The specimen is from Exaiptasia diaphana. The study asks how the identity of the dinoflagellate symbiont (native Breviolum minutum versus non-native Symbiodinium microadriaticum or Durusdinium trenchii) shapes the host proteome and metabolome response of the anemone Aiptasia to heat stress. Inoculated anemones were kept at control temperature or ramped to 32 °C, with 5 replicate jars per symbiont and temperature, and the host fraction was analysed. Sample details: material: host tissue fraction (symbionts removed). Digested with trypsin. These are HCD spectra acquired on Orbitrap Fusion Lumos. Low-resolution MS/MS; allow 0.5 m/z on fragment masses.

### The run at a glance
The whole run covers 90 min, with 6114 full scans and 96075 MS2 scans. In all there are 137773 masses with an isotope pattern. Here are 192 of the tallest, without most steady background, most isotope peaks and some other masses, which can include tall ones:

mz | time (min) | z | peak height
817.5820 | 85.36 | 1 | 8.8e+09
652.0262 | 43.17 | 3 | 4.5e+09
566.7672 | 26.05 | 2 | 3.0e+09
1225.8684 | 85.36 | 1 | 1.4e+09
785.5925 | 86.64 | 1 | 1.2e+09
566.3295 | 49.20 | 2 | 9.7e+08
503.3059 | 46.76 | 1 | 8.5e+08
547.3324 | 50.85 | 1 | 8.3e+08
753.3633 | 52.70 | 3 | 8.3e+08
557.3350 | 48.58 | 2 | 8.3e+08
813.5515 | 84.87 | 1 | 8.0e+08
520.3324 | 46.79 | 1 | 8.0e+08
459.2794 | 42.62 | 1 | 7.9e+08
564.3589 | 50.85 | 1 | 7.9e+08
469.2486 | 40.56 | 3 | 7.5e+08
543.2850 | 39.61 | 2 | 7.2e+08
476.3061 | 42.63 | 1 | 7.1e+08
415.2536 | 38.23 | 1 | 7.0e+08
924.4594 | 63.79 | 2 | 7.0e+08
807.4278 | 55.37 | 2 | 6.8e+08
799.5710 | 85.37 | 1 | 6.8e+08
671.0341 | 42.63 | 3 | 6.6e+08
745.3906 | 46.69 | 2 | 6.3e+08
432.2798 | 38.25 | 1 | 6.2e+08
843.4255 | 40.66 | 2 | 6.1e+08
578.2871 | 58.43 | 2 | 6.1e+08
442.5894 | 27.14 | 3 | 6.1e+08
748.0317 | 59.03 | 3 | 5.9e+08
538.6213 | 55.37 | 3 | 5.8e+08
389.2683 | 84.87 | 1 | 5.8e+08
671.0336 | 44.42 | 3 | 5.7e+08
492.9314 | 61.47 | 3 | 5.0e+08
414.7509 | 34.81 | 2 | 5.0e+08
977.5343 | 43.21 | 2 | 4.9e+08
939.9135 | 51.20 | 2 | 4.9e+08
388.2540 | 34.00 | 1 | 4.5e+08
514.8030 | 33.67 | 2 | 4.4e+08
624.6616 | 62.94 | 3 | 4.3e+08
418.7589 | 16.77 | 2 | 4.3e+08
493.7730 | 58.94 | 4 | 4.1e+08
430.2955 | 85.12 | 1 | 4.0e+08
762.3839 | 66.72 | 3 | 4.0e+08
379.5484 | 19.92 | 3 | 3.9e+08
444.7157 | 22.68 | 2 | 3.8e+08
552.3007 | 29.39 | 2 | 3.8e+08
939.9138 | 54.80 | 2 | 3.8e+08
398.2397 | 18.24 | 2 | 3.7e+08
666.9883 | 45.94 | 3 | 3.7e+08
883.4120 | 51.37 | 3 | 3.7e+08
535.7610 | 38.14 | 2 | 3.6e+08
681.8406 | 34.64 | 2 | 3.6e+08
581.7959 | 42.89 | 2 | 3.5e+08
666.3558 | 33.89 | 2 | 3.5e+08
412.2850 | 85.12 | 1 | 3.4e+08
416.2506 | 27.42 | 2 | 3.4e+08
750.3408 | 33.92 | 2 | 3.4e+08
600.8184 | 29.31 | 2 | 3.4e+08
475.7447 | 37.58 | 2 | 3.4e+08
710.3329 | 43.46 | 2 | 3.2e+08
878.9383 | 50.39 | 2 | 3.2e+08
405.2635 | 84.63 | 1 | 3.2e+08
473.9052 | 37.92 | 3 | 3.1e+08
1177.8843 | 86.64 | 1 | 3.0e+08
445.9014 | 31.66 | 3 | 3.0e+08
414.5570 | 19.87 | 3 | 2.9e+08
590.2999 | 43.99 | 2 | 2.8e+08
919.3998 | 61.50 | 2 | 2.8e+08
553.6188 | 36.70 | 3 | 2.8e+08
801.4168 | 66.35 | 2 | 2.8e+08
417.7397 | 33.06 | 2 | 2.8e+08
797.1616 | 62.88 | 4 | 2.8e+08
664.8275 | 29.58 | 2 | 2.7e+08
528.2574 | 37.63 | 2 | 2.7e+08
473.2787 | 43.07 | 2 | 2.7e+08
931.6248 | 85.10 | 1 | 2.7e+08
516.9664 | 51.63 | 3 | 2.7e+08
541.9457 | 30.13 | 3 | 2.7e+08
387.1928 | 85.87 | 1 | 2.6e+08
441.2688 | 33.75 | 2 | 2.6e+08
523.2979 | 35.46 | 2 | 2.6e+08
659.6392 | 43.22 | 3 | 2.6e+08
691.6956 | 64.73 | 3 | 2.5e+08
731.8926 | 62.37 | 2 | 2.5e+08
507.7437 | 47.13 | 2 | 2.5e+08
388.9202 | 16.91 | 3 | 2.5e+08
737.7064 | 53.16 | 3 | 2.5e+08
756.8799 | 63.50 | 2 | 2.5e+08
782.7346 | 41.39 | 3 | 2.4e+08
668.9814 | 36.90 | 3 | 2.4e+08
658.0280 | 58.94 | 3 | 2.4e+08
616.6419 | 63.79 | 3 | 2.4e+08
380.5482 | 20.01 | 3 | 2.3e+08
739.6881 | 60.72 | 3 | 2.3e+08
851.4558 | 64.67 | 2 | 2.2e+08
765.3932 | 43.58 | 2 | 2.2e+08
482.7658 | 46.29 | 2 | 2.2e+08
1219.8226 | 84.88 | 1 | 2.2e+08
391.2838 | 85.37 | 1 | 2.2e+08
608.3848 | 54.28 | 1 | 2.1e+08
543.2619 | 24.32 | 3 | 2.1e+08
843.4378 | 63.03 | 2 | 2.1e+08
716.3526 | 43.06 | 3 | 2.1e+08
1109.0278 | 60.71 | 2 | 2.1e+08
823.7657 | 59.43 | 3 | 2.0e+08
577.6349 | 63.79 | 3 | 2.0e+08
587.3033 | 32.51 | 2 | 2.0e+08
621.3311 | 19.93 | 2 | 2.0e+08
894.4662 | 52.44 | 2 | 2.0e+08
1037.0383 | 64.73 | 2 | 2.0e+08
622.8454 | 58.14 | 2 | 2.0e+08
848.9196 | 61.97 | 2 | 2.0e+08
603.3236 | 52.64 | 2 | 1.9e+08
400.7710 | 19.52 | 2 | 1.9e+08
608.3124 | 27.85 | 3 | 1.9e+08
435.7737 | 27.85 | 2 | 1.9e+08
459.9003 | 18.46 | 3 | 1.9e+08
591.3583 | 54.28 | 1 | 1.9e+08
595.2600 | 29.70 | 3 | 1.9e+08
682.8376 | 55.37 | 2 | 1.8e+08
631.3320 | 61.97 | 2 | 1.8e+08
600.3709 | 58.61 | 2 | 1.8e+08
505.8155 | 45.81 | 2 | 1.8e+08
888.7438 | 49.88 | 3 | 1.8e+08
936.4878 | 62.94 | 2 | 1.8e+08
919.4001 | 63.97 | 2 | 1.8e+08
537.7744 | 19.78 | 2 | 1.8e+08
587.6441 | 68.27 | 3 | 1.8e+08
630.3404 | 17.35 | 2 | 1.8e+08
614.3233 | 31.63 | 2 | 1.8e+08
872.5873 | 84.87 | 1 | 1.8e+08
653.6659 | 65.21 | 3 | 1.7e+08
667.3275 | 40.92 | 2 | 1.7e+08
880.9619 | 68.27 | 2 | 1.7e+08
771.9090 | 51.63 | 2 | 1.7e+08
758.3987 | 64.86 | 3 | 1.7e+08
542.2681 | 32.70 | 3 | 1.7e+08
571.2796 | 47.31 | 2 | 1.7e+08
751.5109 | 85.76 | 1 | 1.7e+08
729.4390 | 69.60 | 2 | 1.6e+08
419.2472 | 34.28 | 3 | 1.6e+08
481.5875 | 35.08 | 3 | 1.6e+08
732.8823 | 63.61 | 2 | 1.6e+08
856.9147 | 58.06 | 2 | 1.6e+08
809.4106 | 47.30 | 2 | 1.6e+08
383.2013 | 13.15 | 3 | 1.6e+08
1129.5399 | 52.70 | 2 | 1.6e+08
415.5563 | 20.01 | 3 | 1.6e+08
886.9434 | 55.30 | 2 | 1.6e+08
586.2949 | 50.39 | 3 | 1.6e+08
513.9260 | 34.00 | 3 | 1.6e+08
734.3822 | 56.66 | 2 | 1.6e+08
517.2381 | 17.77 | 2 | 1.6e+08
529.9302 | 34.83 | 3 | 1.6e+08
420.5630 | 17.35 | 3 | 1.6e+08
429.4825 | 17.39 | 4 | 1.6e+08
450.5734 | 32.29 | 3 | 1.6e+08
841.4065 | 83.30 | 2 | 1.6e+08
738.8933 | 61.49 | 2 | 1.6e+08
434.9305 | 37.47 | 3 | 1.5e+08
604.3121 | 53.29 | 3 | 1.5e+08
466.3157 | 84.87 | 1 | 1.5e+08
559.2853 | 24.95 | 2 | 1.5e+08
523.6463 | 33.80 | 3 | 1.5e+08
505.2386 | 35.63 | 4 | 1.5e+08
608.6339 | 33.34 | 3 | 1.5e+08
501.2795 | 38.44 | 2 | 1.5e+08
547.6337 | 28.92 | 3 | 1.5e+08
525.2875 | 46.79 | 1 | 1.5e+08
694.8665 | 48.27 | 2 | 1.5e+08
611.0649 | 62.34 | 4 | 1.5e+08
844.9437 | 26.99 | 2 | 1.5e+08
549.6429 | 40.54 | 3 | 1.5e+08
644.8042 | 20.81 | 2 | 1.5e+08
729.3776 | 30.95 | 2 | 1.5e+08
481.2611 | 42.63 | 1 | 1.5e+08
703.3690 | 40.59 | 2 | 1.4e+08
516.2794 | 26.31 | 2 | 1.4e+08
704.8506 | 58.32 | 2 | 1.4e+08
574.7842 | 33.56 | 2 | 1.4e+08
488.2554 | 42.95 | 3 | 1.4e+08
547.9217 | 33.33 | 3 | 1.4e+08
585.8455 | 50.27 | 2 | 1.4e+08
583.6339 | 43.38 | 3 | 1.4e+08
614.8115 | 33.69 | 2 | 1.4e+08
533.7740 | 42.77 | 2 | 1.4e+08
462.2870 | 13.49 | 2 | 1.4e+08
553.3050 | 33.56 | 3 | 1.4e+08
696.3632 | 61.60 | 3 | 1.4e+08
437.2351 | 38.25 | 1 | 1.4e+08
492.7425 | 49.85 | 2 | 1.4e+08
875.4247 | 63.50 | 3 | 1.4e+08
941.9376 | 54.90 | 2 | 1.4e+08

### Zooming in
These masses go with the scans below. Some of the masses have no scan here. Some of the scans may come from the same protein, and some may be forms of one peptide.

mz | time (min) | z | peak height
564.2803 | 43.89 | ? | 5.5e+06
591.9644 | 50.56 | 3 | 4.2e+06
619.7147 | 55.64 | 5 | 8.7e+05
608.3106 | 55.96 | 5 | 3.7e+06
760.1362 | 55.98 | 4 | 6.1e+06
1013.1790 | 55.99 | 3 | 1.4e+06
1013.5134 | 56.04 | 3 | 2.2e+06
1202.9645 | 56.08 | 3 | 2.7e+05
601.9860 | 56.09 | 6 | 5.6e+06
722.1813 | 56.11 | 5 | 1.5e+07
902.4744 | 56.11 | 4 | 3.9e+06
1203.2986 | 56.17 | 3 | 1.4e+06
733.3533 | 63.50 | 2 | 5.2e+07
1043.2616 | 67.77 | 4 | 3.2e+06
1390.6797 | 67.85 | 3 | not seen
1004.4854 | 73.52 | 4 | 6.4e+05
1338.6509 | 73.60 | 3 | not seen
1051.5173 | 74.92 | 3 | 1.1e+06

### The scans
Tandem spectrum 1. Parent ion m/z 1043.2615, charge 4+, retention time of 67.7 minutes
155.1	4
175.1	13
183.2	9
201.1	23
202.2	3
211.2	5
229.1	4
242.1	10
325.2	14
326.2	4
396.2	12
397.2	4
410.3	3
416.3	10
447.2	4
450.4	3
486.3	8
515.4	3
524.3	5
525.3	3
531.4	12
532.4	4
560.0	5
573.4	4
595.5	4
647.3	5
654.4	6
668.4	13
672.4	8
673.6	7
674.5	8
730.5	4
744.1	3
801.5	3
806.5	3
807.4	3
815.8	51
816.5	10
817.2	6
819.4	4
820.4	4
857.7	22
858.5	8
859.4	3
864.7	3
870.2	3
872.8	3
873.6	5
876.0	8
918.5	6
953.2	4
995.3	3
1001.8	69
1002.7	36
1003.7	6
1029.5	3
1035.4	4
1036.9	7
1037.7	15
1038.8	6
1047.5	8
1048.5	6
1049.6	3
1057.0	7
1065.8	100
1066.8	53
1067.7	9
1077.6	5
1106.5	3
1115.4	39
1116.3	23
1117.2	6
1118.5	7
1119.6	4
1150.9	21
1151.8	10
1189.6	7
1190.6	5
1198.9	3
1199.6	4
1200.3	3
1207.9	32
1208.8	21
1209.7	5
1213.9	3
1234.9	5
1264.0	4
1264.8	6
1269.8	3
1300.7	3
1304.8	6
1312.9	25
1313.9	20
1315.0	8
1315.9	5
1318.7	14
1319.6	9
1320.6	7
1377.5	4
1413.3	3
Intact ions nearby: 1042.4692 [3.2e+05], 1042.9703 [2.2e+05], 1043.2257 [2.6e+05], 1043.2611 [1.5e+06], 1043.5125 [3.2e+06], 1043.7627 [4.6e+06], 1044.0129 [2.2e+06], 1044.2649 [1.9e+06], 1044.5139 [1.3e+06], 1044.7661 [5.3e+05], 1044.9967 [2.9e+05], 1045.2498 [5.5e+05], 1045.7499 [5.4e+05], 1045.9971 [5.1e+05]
Proposed peptide: DIPGSPFSVM(ox)VEAAEPINAVGAPC(cam)DGILPGRFNEDDLKR
Assignment confidence: secure
Explained peaks: 175.1: y1, 416.3: y3, 531.4: y4, 815.8: y14^2, 1001.8: y17^2, 1065.8: y19^2, 1115.4: y20^2, 1150.9: y21^2, 1207.9: y22^2, 1312.9: y24^2, 229.1: b2, 801.5: b8, 1047.5: b10, 211.2: b2-H2O, 1029.5: b10-H2O, 201.1: a2, 1318.7: a13, 532.4: y4 13C, 1048.5: b10 13C

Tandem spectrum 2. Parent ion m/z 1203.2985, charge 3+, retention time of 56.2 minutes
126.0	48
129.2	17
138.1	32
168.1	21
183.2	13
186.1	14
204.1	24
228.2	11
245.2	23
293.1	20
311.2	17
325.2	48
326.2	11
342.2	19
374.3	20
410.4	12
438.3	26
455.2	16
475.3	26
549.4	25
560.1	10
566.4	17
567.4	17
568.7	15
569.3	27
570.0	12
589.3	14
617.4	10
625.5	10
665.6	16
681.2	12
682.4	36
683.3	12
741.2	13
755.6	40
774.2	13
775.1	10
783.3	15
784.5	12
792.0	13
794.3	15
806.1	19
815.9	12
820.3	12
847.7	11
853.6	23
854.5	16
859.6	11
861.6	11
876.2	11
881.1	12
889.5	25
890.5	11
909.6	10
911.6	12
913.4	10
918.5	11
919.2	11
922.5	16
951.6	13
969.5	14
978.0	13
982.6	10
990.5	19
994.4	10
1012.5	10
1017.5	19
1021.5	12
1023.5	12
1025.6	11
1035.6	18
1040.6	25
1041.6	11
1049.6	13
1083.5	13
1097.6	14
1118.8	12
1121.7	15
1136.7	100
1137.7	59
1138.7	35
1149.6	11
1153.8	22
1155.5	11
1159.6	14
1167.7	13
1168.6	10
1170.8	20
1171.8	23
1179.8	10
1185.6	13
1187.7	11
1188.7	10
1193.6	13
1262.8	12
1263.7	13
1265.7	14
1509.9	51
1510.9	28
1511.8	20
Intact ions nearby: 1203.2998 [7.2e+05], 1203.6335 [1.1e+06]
Proposed peptide: DEPLNLKPNDKNTLSVAFTPFEPGEHKINITK selected as M+1
Assignment confidence: probable
Explained peaks: 475.3: y4, 853.6: y7, 982.6: y8, 1136.7: y10, 1265.7: y11, 1509.9: y13, 755.6: y13^2, 806.1: y14^2, 245.2: b2, 342.2: b3, 455.2: b4, 569.3: b5, 682.4: b6, 1021.5: b9, 1049.6: b19^2, 1171.8: b21^2, 129.2: y1-H2O, 889.5: b8-H2O, 683.3: b6 13C, 854.5: y7 13C, 1137.7: y10 13C, 1510.9: y13 13C

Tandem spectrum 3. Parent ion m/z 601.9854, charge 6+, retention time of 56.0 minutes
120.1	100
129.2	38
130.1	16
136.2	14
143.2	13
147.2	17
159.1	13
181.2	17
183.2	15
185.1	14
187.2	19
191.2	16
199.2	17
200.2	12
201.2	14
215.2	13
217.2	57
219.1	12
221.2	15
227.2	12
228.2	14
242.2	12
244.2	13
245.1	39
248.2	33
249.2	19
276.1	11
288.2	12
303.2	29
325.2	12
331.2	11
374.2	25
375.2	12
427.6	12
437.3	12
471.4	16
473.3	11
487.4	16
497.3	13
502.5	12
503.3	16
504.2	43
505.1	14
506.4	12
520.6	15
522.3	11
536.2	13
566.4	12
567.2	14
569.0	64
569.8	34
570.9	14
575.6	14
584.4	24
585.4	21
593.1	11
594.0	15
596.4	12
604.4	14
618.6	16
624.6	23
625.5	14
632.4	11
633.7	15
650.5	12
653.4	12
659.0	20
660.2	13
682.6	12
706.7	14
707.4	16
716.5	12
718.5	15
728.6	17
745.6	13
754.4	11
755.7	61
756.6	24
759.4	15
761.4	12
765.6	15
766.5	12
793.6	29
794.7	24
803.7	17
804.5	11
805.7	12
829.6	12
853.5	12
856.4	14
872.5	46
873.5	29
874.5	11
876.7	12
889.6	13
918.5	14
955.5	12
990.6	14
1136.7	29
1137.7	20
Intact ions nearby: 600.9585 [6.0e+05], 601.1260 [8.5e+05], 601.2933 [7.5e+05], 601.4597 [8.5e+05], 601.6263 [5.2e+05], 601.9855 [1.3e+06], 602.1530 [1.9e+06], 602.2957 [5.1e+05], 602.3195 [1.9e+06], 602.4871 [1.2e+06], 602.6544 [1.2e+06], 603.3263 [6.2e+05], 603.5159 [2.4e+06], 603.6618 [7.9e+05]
Proposed peptide: DEPLNLKPNDKNTLSVAFTPFEPGEHKINITK
Assignment confidence: secure
Explained peaks: 147.2: y1, 248.2: y2, 716.5: y6, 853.5: y7, 1136.7: y10, 755.7: y13^2, 245.1: b2, 129.2: y1-H2O, 217.2: a2, 569.0: b10^2 or y10^2, 120.1: imm. F, 1137.7: y10 13C

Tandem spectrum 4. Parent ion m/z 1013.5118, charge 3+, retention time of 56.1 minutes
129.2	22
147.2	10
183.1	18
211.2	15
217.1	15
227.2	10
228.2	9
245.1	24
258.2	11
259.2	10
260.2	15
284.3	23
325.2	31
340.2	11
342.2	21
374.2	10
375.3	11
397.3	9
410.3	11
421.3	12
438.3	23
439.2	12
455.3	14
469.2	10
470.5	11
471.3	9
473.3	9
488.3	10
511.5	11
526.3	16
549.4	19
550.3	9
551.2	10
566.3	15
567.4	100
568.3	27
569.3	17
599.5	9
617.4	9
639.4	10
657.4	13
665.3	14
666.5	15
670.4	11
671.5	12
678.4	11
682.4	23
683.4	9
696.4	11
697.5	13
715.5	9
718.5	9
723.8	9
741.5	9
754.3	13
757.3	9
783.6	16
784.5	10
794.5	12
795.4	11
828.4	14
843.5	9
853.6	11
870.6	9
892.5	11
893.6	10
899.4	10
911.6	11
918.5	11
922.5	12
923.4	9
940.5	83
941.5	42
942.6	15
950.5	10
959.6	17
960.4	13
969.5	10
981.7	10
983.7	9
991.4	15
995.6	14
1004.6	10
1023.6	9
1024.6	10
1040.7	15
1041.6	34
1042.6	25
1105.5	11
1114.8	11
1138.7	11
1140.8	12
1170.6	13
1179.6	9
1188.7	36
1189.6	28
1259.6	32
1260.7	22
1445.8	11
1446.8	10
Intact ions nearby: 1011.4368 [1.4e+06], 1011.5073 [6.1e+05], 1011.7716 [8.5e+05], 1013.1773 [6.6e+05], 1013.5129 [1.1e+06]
Proposed peptide: DEPLNLKPNDKNTLSVAFTPFEPGEHK selected as M+1
Assignment confidence: probable
Not ruled out: DEPLNLKPNDKN(deam)TLSVAFTPFEPGEHK (outside chance)
Explained peaks for the leading candidate: 147.2: y1, 284.3: y2, 567.4: y5, 696.4: y6, 843.5: y7, 940.5: y8, 1041.6: y9, 1188.7: y10, 1259.6: y11, 1445.8: y13, 1114.8: y20^2, 245.1: b2, 342.2: b3, 455.3: b4, 682.4: b6, 511.5: b9^2, 129.2: y1-H2O, 678.4: y6-H2O, 922.5: y8-H2O, 1023.6: y9-H2O, 1170.6: y10-H2O, 665.3: b6-NH3, 1040.7: b19-H2O^2, 217.1: a2, 568.3: y5 13C, 683.4: b6 13C, 941.5: y8 13C, 1042.6: y9 13C, 1189.6: y10 13C, 1260.7: y11 13C, 1446.8: y13 13C

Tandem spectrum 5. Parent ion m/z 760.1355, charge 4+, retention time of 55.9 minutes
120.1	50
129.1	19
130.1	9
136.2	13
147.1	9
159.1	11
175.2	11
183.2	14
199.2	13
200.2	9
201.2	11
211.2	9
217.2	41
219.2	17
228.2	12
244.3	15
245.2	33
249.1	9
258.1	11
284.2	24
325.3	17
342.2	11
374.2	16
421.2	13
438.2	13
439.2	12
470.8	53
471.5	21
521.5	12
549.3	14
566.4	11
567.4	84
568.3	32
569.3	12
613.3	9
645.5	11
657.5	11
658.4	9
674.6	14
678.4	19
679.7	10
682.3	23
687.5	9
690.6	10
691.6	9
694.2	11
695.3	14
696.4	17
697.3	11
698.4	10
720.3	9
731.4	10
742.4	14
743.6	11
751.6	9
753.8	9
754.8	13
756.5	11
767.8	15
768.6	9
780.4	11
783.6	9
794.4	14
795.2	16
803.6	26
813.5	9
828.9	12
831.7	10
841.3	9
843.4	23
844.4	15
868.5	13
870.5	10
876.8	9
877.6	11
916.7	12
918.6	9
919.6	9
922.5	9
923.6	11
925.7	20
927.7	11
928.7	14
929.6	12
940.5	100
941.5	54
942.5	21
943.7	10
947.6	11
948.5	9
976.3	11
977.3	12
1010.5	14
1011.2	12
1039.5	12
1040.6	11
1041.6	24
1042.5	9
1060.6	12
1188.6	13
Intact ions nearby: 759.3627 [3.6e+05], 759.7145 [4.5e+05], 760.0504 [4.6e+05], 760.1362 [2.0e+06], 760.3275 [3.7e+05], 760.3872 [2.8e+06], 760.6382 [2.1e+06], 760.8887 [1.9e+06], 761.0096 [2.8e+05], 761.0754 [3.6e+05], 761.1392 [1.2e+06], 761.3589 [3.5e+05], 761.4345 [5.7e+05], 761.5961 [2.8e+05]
Relative to scan 3, this peptide measures about 569.36 Da lighter. The peaks in common include scan 3's b2 and y1. Moved by the same mass, divided by the ion's charge: scan 3's y7 to 284.2 (y2 here), y10 to 567.4 (y5 here), y13^2 to 470.8 (y8^2 here).
Proposed peptide: DEPLNLKPNDKNTLSVAFTPFEPGEHK
Assignment confidence: secure
Explained peaks: 147.1: y1, 284.2: y2, 567.4: y5, 696.4: y6, 843.4: y7, 940.5: y8, 470.8: y8^2, 1041.6: y9, 1188.6: y10, 245.2: b2, 342.2: b3, 682.3: b6, 925.7: b17^2, 549.3: y5-H2O, 922.5: y8-H2O, 217.2: a2, 120.1: imm. F, 568.3: y5 13C, 844.4: y7 13C, 941.5: y8 13C, 1042.5: y9 13C

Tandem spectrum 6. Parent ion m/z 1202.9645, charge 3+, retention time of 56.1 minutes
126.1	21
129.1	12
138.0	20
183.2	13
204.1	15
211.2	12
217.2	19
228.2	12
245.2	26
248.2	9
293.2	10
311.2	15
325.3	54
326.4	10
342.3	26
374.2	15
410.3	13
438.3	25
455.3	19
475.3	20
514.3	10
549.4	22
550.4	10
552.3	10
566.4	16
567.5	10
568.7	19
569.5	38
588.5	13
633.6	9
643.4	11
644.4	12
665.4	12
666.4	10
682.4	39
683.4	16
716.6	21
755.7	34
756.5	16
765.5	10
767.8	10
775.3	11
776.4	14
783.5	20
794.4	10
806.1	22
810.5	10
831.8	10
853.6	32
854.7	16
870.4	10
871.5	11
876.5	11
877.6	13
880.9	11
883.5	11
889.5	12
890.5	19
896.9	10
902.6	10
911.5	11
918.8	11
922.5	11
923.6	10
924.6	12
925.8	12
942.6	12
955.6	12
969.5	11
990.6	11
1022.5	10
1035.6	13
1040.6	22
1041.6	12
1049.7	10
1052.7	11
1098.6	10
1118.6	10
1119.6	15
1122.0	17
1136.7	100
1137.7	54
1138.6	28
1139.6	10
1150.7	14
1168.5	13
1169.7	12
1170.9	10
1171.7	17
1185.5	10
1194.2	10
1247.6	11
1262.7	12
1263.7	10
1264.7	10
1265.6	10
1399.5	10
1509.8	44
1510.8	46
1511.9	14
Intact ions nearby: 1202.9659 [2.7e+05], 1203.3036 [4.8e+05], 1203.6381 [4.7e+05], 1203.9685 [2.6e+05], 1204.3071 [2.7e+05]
Same neutral mass as scan 3, in a different charge state and at about the same time. The peaks in common include that scan's b2, y2, y6, y7, y10 and y13^2.
Proposed peptide: DEPLNLKPNDKNTLSVAFTPFEPGEHKINITK
Assignment confidence: secure
Explained peaks: 248.2: y2, 475.3: y4, 588.5: y5, 716.6: y6, 853.6: y7, 1136.7: y10, 1265.6: y11, 1509.8: y13, 755.7: y13^2, 806.1: y14^2, 1399.5: y25^2, 245.2: b2, 342.3: b3, 455.3: b4, 682.4: b6, 810.5: b7, 925.8: b17^2, 1049.7: b19^2, 1171.7: b21^2, 552.3: b5-NH3, 665.4: b6-NH3, 1040.6: b19-H2O^2, 217.2: a2, 1118.6: b10-H2O or y10-H2O, 1119.6: b10-NH3 or y10-NH3, 683.4: b6 13C, 854.7: y7 13C, 1137.7: y10 13C

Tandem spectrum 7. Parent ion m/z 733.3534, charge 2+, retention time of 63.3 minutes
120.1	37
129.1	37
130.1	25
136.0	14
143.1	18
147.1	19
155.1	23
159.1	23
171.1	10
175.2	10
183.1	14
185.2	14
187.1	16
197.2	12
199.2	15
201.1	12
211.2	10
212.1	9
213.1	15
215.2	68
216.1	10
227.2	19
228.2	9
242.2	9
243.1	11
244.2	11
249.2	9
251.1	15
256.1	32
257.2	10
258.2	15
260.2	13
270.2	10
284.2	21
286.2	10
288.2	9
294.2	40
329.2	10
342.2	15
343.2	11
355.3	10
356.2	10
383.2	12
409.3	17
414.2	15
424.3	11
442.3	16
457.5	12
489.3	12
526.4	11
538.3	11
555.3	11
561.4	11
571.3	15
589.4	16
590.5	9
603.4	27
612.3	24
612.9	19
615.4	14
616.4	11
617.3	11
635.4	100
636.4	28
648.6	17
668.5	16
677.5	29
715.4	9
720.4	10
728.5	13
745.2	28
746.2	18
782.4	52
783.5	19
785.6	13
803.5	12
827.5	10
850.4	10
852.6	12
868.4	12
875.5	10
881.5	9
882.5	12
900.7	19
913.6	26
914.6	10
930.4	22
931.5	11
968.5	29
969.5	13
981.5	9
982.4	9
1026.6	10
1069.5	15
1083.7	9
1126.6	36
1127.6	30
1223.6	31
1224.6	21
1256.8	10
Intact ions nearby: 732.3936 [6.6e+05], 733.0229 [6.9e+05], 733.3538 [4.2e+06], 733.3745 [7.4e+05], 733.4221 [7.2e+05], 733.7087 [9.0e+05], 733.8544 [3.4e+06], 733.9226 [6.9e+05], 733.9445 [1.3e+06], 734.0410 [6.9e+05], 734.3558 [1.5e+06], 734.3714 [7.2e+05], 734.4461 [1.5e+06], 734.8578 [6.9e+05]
Proposed peptide: EIPGTWFPEDFK
Assignment confidence: secure
Explained peaks: 147.1: y1, 294.2: y2, 409.3: y3, 538.3: y4, 635.4: y5, 782.4: y6, 968.5: y7, 1069.5: y8, 1126.6: y9, 1223.6: y10, 612.3: y10^2, 243.1: b2, 129.1: y1-H2O, 617.3: y5-H2O, 215.2: a2, 120.1: imm. F, 159.1: imm. W, 636.4: y5 13C, 783.5: y6 13C, 969.5: y7 13C, 1127.6: y9 13C, 1224.6: y10 13C

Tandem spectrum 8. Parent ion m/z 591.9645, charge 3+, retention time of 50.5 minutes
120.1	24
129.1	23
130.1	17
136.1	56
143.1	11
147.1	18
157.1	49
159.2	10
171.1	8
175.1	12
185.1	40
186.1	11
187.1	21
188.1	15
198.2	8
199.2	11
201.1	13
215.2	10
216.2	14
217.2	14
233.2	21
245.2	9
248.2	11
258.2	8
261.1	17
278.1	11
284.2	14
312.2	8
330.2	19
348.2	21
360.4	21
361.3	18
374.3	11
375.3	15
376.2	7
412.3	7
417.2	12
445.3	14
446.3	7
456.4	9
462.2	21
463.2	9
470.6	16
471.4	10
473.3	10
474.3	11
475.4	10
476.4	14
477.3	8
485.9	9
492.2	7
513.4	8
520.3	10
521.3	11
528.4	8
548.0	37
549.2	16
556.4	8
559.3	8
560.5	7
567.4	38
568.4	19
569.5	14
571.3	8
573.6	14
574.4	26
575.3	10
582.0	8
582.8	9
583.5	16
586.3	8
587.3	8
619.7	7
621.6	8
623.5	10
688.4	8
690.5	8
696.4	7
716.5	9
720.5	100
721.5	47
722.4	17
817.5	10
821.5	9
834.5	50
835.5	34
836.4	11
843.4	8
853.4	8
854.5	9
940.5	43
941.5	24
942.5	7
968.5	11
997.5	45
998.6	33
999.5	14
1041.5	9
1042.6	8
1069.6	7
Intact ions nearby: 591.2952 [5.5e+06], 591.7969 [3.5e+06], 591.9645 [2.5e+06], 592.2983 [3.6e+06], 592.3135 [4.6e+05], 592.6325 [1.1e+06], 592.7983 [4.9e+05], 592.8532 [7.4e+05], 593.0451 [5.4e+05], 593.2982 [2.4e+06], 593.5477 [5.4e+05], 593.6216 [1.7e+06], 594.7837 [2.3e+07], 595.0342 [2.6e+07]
Against scan 5, the neutral mass is about 1263.64 Da lighter. Shared peaks include that scan's y1, y2, y5, y6, y7, y8 and y9.
Proposed peptide: NTLSVAFTPFEPGEHK
Assignment confidence: secure
Explained peaks: 147.1: y1, 284.2: y2, 567.4: y5, 696.4: y6, 843.4: y7, 940.5: y8, 1041.5: y9, 521.3: y9^2, 216.2: b2, 834.5: b8, 129.1: y1-H2O, 198.2: b2-H2O, 312.2: b3-NH3, 120.1: imm. F, 568.4: y5 13C, 835.5: b8 13C, 941.5: y8 13C

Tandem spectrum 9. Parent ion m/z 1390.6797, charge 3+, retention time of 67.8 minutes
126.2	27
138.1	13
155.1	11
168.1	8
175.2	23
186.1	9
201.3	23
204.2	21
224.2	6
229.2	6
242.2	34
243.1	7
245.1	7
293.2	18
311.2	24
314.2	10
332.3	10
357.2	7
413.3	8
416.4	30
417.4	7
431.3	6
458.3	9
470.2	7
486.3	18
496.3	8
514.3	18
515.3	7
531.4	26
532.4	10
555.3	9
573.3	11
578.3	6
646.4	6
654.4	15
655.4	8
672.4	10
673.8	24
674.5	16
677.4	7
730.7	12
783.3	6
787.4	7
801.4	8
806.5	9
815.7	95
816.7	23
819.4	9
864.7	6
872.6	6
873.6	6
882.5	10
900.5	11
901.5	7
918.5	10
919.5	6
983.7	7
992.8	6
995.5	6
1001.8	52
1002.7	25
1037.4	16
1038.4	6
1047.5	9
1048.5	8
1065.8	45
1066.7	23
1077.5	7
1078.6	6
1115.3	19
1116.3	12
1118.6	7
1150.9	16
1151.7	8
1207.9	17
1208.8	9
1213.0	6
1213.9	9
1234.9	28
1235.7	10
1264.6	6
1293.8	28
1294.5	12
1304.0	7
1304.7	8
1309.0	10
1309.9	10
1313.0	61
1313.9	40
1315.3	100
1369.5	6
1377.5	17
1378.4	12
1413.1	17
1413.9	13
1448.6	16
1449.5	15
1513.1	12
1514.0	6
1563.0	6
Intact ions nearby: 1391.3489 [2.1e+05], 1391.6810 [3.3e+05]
Same neutral mass as scan 1, at another charge and at about the same time. Shared peaks include scan 1's y4, y14^2, y17^2, y19^2, y20^2, y21^2, y22^2 and y24^2.
Proposed peptide: DIPGSPFSVM(ox)VEAAEPINAVGAPC(cam)DGILPGRFNEDDLKR
Assignment confidence: secure
Explained peaks: 175.2: y1, 416.4: y3, 531.4: y4, 646.4: y5, 730.7: y12^2, 815.7: y14^2, 1001.8: y17^2, 1065.8: y19^2, 1115.3: y20^2, 1150.9: y21^2, 1207.9: y22^2, 1313.0: y24^2, 1377.5: y25^2, 1448.6: y27^2, 1513.1: y28^2, 229.2: b2, 470.2: b5, 801.4: b8, 900.5: b9, 1047.5: b10, 1213.9: b24^2, 514.3: y4-NH3, 783.3: b8-H2O, 882.5: b9-H2O, 201.3: a2, 673.8: y11^2 or b13^2, 1413.1: y26^2 or b28^2, 417.4: y3 13C, 515.3: y4-NH3 13C, 532.4: y4 13C, 901.5: b9 13C

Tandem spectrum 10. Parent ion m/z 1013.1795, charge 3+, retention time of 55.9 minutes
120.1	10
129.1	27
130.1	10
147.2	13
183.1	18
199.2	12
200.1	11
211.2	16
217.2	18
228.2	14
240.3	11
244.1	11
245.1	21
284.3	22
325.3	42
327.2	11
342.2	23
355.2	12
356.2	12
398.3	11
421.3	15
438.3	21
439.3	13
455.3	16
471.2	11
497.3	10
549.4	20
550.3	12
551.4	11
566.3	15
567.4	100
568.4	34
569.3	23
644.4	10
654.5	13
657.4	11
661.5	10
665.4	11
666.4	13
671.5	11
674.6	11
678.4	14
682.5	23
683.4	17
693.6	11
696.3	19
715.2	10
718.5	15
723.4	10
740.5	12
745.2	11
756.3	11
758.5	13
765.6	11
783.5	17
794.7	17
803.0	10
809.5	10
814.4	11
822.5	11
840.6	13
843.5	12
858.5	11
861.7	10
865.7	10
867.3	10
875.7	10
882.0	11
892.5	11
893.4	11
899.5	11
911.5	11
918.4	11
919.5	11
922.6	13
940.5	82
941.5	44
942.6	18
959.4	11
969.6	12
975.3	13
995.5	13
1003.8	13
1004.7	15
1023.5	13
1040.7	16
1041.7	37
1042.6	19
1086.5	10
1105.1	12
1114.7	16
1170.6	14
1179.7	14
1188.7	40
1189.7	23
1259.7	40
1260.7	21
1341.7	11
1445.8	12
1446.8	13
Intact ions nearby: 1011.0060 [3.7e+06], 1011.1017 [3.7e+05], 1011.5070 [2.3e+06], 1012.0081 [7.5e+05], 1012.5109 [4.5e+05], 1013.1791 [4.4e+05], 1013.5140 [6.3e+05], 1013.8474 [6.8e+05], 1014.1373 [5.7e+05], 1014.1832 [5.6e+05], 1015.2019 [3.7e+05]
The same neutral mass as scan 5, in a different charge state and at about the same time. The peaks in common include that scan's y1, y2, y5, y6, y7, y8, y9 and y10.
Proposed peptide: DEPLNLKPNDKNTLSVAFTPFEPGEHK
Assignment confidence: secure
Explained peaks: 147.2: y1, 284.3: y2, 567.4: y5, 696.3: y6, 843.5: y7, 940.5: y8, 1041.7: y9, 1188.7: y10, 1259.7: y11, 1445.8: y13, 723.4: y13^2, 1114.7: y20^2, 245.1: b2, 342.2: b3, 455.3: b4, 682.5: b6, 740.5: b13^2, 840.6: b15^2, 129.1: y1-H2O, 549.4: y5-H2O, 678.4: y6-H2O, 1023.5: y9-H2O, 1170.6: y10-H2O, 665.4: b6-NH3, 1040.7: b19-H2O^2, 217.2: a2, 120.1: imm. F, 568.4: y5 13C, 941.5: y8 13C, 1042.6: y9 13C, 1189.7: y10 13C, 1260.7: y11 13C

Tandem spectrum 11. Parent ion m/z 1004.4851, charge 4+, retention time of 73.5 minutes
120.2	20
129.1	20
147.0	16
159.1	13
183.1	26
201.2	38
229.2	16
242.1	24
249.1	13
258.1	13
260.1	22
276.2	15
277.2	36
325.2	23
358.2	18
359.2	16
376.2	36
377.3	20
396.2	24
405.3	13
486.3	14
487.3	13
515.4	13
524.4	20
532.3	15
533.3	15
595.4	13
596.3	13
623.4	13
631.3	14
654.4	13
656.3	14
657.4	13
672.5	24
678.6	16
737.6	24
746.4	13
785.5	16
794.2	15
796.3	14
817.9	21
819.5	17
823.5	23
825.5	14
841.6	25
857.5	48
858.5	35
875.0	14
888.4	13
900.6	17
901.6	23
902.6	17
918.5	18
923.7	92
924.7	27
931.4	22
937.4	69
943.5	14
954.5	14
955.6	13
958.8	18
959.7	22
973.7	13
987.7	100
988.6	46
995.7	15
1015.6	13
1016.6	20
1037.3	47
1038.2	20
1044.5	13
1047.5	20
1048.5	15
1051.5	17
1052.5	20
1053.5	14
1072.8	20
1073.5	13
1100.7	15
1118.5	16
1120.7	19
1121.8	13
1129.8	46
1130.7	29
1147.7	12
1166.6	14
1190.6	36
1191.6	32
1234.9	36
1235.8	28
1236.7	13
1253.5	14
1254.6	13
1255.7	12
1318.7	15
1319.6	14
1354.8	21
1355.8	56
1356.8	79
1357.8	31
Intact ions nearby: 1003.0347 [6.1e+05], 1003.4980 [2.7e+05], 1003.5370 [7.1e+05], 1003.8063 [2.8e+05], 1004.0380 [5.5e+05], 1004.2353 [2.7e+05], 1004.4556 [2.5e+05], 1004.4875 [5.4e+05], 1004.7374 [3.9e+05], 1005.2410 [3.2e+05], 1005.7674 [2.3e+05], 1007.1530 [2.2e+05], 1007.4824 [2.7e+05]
Proposed peptide: DIPGSPFSVM(ox)VEAAEPINAVGAPC(cam)DGILPGRFNEDDLK selected as M+1
Assignment confidence: favoured
Not ruled out: DIP(ox)GSPFSVMVEAAEPINAVGAPC(cam)DGILPGRFNEDDLK selected as M+1 (outside chance)
Explained peaks for the leading candidate: 147.0: y1, 260.1: y2, 1190.6: y10, 737.6: y13^2, 923.7: y16^2, 987.7: y18^2, 1037.3: y19^2, 1072.8: y20^2, 1129.8: y21^2, 1234.9: y23^2, 229.2: b2, 900.6: b9, 1047.5: b10, 129.1: y1-H2O, 201.2: a2, 120.2: imm. F, 1048.5: b10 13C, 1191.6: y10 13C

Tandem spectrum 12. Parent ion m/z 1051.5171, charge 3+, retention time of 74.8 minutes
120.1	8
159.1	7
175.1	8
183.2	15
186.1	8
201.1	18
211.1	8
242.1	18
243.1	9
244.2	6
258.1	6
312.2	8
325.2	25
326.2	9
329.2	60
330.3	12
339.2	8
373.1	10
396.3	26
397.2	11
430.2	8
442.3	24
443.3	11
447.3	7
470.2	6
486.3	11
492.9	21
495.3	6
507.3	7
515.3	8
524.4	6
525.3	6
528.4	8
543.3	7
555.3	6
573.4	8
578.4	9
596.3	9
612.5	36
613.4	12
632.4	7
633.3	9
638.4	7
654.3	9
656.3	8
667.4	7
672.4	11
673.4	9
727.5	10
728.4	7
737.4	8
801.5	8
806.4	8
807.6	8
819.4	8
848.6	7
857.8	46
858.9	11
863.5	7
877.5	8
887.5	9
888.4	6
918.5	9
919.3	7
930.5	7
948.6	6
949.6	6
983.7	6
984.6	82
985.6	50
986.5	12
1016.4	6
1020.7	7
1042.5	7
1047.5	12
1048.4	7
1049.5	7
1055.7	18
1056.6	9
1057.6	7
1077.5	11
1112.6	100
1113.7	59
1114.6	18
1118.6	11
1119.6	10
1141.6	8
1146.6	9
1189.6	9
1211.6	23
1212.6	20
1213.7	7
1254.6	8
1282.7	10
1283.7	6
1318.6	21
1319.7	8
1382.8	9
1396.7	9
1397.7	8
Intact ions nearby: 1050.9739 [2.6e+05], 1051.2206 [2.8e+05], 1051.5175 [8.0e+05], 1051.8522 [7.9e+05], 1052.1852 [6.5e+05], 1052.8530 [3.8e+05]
Compared with scan 1, this peptide measures about 1017.49 Da lighter. Recurring here: that scan's b8, b10 and y1. Shifted by that mass, divided by the ion's charge: scan 1's y17^2 to 492.9 (y9^2 here).
Proposed peptide: DIPGSPFSVM(ox)VEAAEPINAVGAPC(cam)DGILPGR
Assignment confidence: secure
Explained peaks: 175.1: y1, 329.2: y3, 442.3: y4, 555.3: y5, 612.5: y6, 727.5: y7, 887.5: y8, 984.6: y9, 492.9: y9^2, 1055.7: y10, 528.4: y10^2, 1112.6: y11, 1211.6: y12, 1282.7: y13, 1396.7: y14, 470.2: b5, 801.5: b8, 1047.5: b10, 1146.6: b11, 930.5: y19-H2O^2, 211.1: b2-H2O, 201.1: a2, 120.1: imm. F, 613.4: y6 13C, 888.4: y8 13C, 985.6: y9 13C, 1048.4: b10 13C, 1056.6: y10 13C, 1113.7: y11 13C, 1212.6: y12 13C, 1283.7: y13 13C, 1397.7: y14 13C

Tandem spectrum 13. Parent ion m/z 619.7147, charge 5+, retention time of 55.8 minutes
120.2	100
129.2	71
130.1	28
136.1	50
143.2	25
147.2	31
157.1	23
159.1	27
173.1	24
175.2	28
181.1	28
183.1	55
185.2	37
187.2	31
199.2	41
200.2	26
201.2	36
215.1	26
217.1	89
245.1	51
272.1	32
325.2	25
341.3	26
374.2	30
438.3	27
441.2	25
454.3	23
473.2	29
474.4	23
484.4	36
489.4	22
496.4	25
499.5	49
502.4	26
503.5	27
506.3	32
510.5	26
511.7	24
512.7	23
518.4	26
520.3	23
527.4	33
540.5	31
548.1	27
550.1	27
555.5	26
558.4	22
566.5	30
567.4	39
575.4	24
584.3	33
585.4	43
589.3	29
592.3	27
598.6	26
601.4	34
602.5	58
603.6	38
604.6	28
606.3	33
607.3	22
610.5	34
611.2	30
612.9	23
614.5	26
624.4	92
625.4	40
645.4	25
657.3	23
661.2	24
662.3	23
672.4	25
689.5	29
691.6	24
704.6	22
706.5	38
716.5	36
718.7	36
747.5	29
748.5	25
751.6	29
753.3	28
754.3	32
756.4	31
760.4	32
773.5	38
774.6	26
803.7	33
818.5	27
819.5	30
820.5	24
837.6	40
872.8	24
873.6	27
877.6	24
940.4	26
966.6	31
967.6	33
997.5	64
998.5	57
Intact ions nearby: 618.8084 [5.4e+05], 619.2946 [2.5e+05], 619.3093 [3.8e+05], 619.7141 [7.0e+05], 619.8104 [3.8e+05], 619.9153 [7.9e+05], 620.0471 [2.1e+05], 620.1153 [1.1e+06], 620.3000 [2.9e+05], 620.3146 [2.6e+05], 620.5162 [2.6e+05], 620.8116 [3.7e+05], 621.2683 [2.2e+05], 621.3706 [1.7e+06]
Against scan 10, this peptide measures about 57.02 Da heavier. Recurring here: that scan's b2 and y1. Shifted by that mass: scan 10's y2 to 341.3, y5 to 624.4, y6 to 753.3, y8 to 997.5.
Proposed peptide: DEPLNLKPNDKNTLSVAFTPFEPGEH(cam)K
Assignment confidence: favoured
Explained peaks: 147.2: y1, 341.3: y2, 527.4: y4, 624.4: y5, 753.3: y6, 997.5: y8, 245.1: b2, 454.3: b8^2, 129.2: y1-H2O, 217.1: a2, 120.2: imm. F, 625.4: y5 13C

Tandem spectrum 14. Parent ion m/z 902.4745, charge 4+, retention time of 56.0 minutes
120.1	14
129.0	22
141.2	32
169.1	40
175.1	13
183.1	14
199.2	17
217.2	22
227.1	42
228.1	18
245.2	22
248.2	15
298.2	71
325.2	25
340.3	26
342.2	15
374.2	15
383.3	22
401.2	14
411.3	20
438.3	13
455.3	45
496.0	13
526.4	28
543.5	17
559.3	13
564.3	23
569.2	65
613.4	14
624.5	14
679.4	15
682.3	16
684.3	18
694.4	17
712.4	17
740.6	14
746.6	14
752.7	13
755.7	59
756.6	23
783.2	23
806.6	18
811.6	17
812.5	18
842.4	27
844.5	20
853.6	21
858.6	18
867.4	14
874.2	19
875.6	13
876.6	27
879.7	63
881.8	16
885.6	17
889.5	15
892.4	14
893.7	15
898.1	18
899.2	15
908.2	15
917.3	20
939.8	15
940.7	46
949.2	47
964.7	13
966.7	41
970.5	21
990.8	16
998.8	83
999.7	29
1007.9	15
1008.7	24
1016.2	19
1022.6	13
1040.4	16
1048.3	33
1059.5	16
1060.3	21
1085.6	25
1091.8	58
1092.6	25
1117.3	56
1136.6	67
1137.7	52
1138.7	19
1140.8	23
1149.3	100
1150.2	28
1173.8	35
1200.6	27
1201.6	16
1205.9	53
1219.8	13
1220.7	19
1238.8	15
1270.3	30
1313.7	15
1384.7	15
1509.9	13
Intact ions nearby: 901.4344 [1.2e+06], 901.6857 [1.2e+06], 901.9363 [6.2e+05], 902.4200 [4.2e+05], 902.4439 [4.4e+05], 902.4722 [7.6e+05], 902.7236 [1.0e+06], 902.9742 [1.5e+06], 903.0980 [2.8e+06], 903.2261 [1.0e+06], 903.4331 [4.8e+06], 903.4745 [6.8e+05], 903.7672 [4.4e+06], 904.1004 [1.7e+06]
The same neutral mass as scan 3, in a different charge state and at about the same time. Shared peaks include scan 3's b2, y2, y7 and y13^2.
Proposed peptide: DEPLNLKPNDKNTLSVAFTPFEPGEHKINITK
Assignment confidence: secure
Explained peaks: 248.2: y2, 853.6: y7, 1509.9: y13, 755.7: y13^2, 879.7: y15^2, 245.2: b2, 342.2: b3, 455.3: b4, 682.3: b6, 740.6: b13^2, 1313.7: b24^2, 1022.6: y9-NH3, 227.1: b2-H2O, 889.5: b8-H2O, 217.2: a2, 1136.6: y10 or b10, 898.1: parent-H2O^4, 120.1: imm. F

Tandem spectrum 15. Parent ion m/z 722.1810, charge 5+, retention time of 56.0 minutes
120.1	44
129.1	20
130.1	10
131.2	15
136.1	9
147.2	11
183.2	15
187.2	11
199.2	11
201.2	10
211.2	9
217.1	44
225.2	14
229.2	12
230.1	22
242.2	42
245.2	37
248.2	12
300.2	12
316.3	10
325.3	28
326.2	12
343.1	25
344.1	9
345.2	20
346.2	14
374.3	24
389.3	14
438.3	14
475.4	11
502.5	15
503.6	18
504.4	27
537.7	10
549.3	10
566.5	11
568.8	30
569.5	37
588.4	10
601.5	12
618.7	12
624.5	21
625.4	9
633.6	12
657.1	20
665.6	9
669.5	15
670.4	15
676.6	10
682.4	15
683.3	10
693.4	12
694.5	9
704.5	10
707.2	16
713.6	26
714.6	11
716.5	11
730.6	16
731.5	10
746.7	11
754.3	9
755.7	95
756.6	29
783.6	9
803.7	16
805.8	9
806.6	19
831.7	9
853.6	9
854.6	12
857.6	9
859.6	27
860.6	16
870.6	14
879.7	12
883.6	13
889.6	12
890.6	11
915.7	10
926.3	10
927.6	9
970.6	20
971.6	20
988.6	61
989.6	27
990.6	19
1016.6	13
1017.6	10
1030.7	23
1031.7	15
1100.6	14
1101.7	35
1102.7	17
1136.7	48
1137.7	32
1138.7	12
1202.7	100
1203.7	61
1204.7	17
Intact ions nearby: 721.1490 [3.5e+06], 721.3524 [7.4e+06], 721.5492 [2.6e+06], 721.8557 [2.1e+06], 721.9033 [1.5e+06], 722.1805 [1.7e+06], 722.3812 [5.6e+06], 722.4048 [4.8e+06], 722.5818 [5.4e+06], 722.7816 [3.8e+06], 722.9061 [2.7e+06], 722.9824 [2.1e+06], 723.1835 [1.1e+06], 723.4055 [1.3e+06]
Same neutral mass as scan 3, at another charge and at about the same time. The peaks in common include that scan's b2, y1, y2, y6, y7 and y13^2.
Proposed peptide: DEPLNLKPNDKNTLSVAFTPFEPGEHKINITK
Assignment confidence: secure
Explained peaks: 147.2: y1, 248.2: y2, 475.4: y4, 588.4: y5, 716.5: y6, 853.6: y7, 755.7: y13^2, 245.2: b2, 682.4: b6, 889.6: b8-H2O, 217.1: a2, 568.8: b10^2 or y10^2, 1136.7: y10 or b10, 120.1: imm. F

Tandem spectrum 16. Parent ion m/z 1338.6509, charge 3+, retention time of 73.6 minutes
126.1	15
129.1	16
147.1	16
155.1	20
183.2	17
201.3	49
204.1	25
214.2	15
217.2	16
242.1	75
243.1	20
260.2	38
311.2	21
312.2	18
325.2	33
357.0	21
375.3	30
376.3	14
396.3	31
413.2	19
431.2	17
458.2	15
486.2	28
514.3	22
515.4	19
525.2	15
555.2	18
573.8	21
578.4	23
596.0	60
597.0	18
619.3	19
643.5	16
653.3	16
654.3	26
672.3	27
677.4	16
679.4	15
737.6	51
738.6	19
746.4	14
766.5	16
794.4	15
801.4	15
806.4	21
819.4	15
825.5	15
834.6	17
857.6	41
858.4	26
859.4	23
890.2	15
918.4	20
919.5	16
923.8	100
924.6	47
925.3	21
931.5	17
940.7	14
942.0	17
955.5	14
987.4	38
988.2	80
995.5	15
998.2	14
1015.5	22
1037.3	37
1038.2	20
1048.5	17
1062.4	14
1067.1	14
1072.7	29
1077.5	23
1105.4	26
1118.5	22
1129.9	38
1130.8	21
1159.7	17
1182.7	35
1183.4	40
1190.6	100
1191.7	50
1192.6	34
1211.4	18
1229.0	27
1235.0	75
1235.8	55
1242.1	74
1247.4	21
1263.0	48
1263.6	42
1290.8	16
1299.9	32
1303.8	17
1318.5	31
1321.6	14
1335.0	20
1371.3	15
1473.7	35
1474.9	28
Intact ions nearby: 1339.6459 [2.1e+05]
Against scan 1, this peptide measures about 156.09 Da lighter. Shared peaks include that scan's b8. Shifted by that mass, divided by the ion's charge: scan 1's y3 to 260.2 (y2 here), y4 to 375.3 (y3 here), y14^2 to 737.6 (y13^2 here), y17^2 to 923.8 (y16^2 here), y19^2 to 987.4 (y18^2 here).
Proposed peptide: DIPGSPFSVM(ox)VEAAEPINAVGAPC(cam)DGILPGRFNEDDLK
Assignment confidence: probable
Explained peaks: 147.1: y1, 260.2: y2, 375.3: y3, 619.3: y5, 1190.6: y10, 596.0: y10^2, 1303.8: y11, 1473.7: y13, 737.6: y13^2, 923.8: y16^2, 987.4: y18^2, 1037.3: y19^2, 1072.7: y20^2, 1129.9: y21^2, 1235.0: y23^2, 1335.0: y25^2, 1182.7: y33^3, 1263.0: y36^3, 801.4: b8, 1299.9: b26^2, 129.1: y1-H2O, 242.1: y2-H2O, 201.3: a2, 1191.7: y10 13C

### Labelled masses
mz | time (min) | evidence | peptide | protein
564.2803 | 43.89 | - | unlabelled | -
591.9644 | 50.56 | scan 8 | NTLSVAFTPFEPGEHK | Calponin-homology (CH) domain-containing protein (A0A913WYH0)
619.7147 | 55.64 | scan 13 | DEPLNLKPNDKNTLSVAFTPFEPGEH(cam)K (uncertain) | Calponin-homology (CH) domain-containing protein (A0A913WYH0), if the peptide is right
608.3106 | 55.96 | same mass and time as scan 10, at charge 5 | DEPLNLKPNDKNTLSVAFTPFEPGEHK | Calponin-homology (CH) domain-containing protein (A0A913WYH0)
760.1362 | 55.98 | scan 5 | DEPLNLKPNDKNTLSVAFTPFEPGEHK | Calponin-homology (CH) domain-containing protein (A0A913WYH0)
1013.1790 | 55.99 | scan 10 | DEPLNLKPNDKNTLSVAFTPFEPGEHK | Calponin-homology (CH) domain-containing protein (A0A913WYH0)
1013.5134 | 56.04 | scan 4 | DEPLNLKPNDKNTLSVAFTPFEPGEHK selected as M+1 | Calponin-homology (CH) domain-containing protein (A0A913WYH0)
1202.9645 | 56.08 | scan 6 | DEPLNLKPNDKNTLSVAFTPFEPGEHKINITK | Calponin-homology (CH) domain-containing protein (A0A913WYH0)
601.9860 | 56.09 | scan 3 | DEPLNLKPNDKNTLSVAFTPFEPGEHKINITK | Calponin-homology (CH) domain-containing protein (A0A913WYH0)
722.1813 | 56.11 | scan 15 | DEPLNLKPNDKNTLSVAFTPFEPGEHKINITK | Calponin-homology (CH) domain-containing protein (A0A913WYH0)
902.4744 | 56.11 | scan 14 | DEPLNLKPNDKNTLSVAFTPFEPGEHKINITK | Calponin-homology (CH) domain-containing protein (A0A913WYH0)
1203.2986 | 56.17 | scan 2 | DEPLNLKPNDKNTLSVAFTPFEPGEHKINITK selected as M+1 | Calponin-homology (CH) domain-containing protein (A0A913WYH0)
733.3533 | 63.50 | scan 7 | EIPGTWFPEDFK | Calponin-homology (CH) domain-containing protein (A0A913WYH0)
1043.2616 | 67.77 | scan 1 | DIPGSPFSVM(ox)VEAAEPINAVGAPC(cam)DGILPGRFNEDDLKR | Calponin-homology (CH) domain-containing protein (A0A913WYH0)
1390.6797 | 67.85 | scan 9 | DIPGSPFSVM(ox)VEAAEPINAVGAPC(cam)DGILPGRFNEDDLKR | Calponin-homology (CH) domain-containing protein (A0A913WYH0)
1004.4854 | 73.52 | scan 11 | DIPGSPFSVM(ox)VEAAEPINAVGAPC(cam)DGILPGRFNEDDLK selected as M+1 (site uncertain) | Calponin-homology (CH) domain-containing protein (A0A913WYH0)
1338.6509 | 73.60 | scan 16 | DIPGSPFSVM(ox)VEAAEPINAVGAPC(cam)DGILPGRFNEDDLK | Calponin-homology (CH) domain-containing protein (A0A913WYH0)
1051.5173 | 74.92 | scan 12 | DIPGSPFSVM(ox)VEAAEPINAVGAPC(cam)DGILPGR | Calponin-homology (CH) domain-containing protein (A0A913WYH0)

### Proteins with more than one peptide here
- Scans 1, 2, 3, 4, 5, 6, 7, 8, 9, 10, 11, 12, 14, 15 and 16: 7 peptides of Calponin-homology (CH) domain-containing protein (A0A913WYH0). These scans cover residues 2392-2403, 2417-2448 and 2452-2490 of its 3233 residues. Scan 13 may belong here too.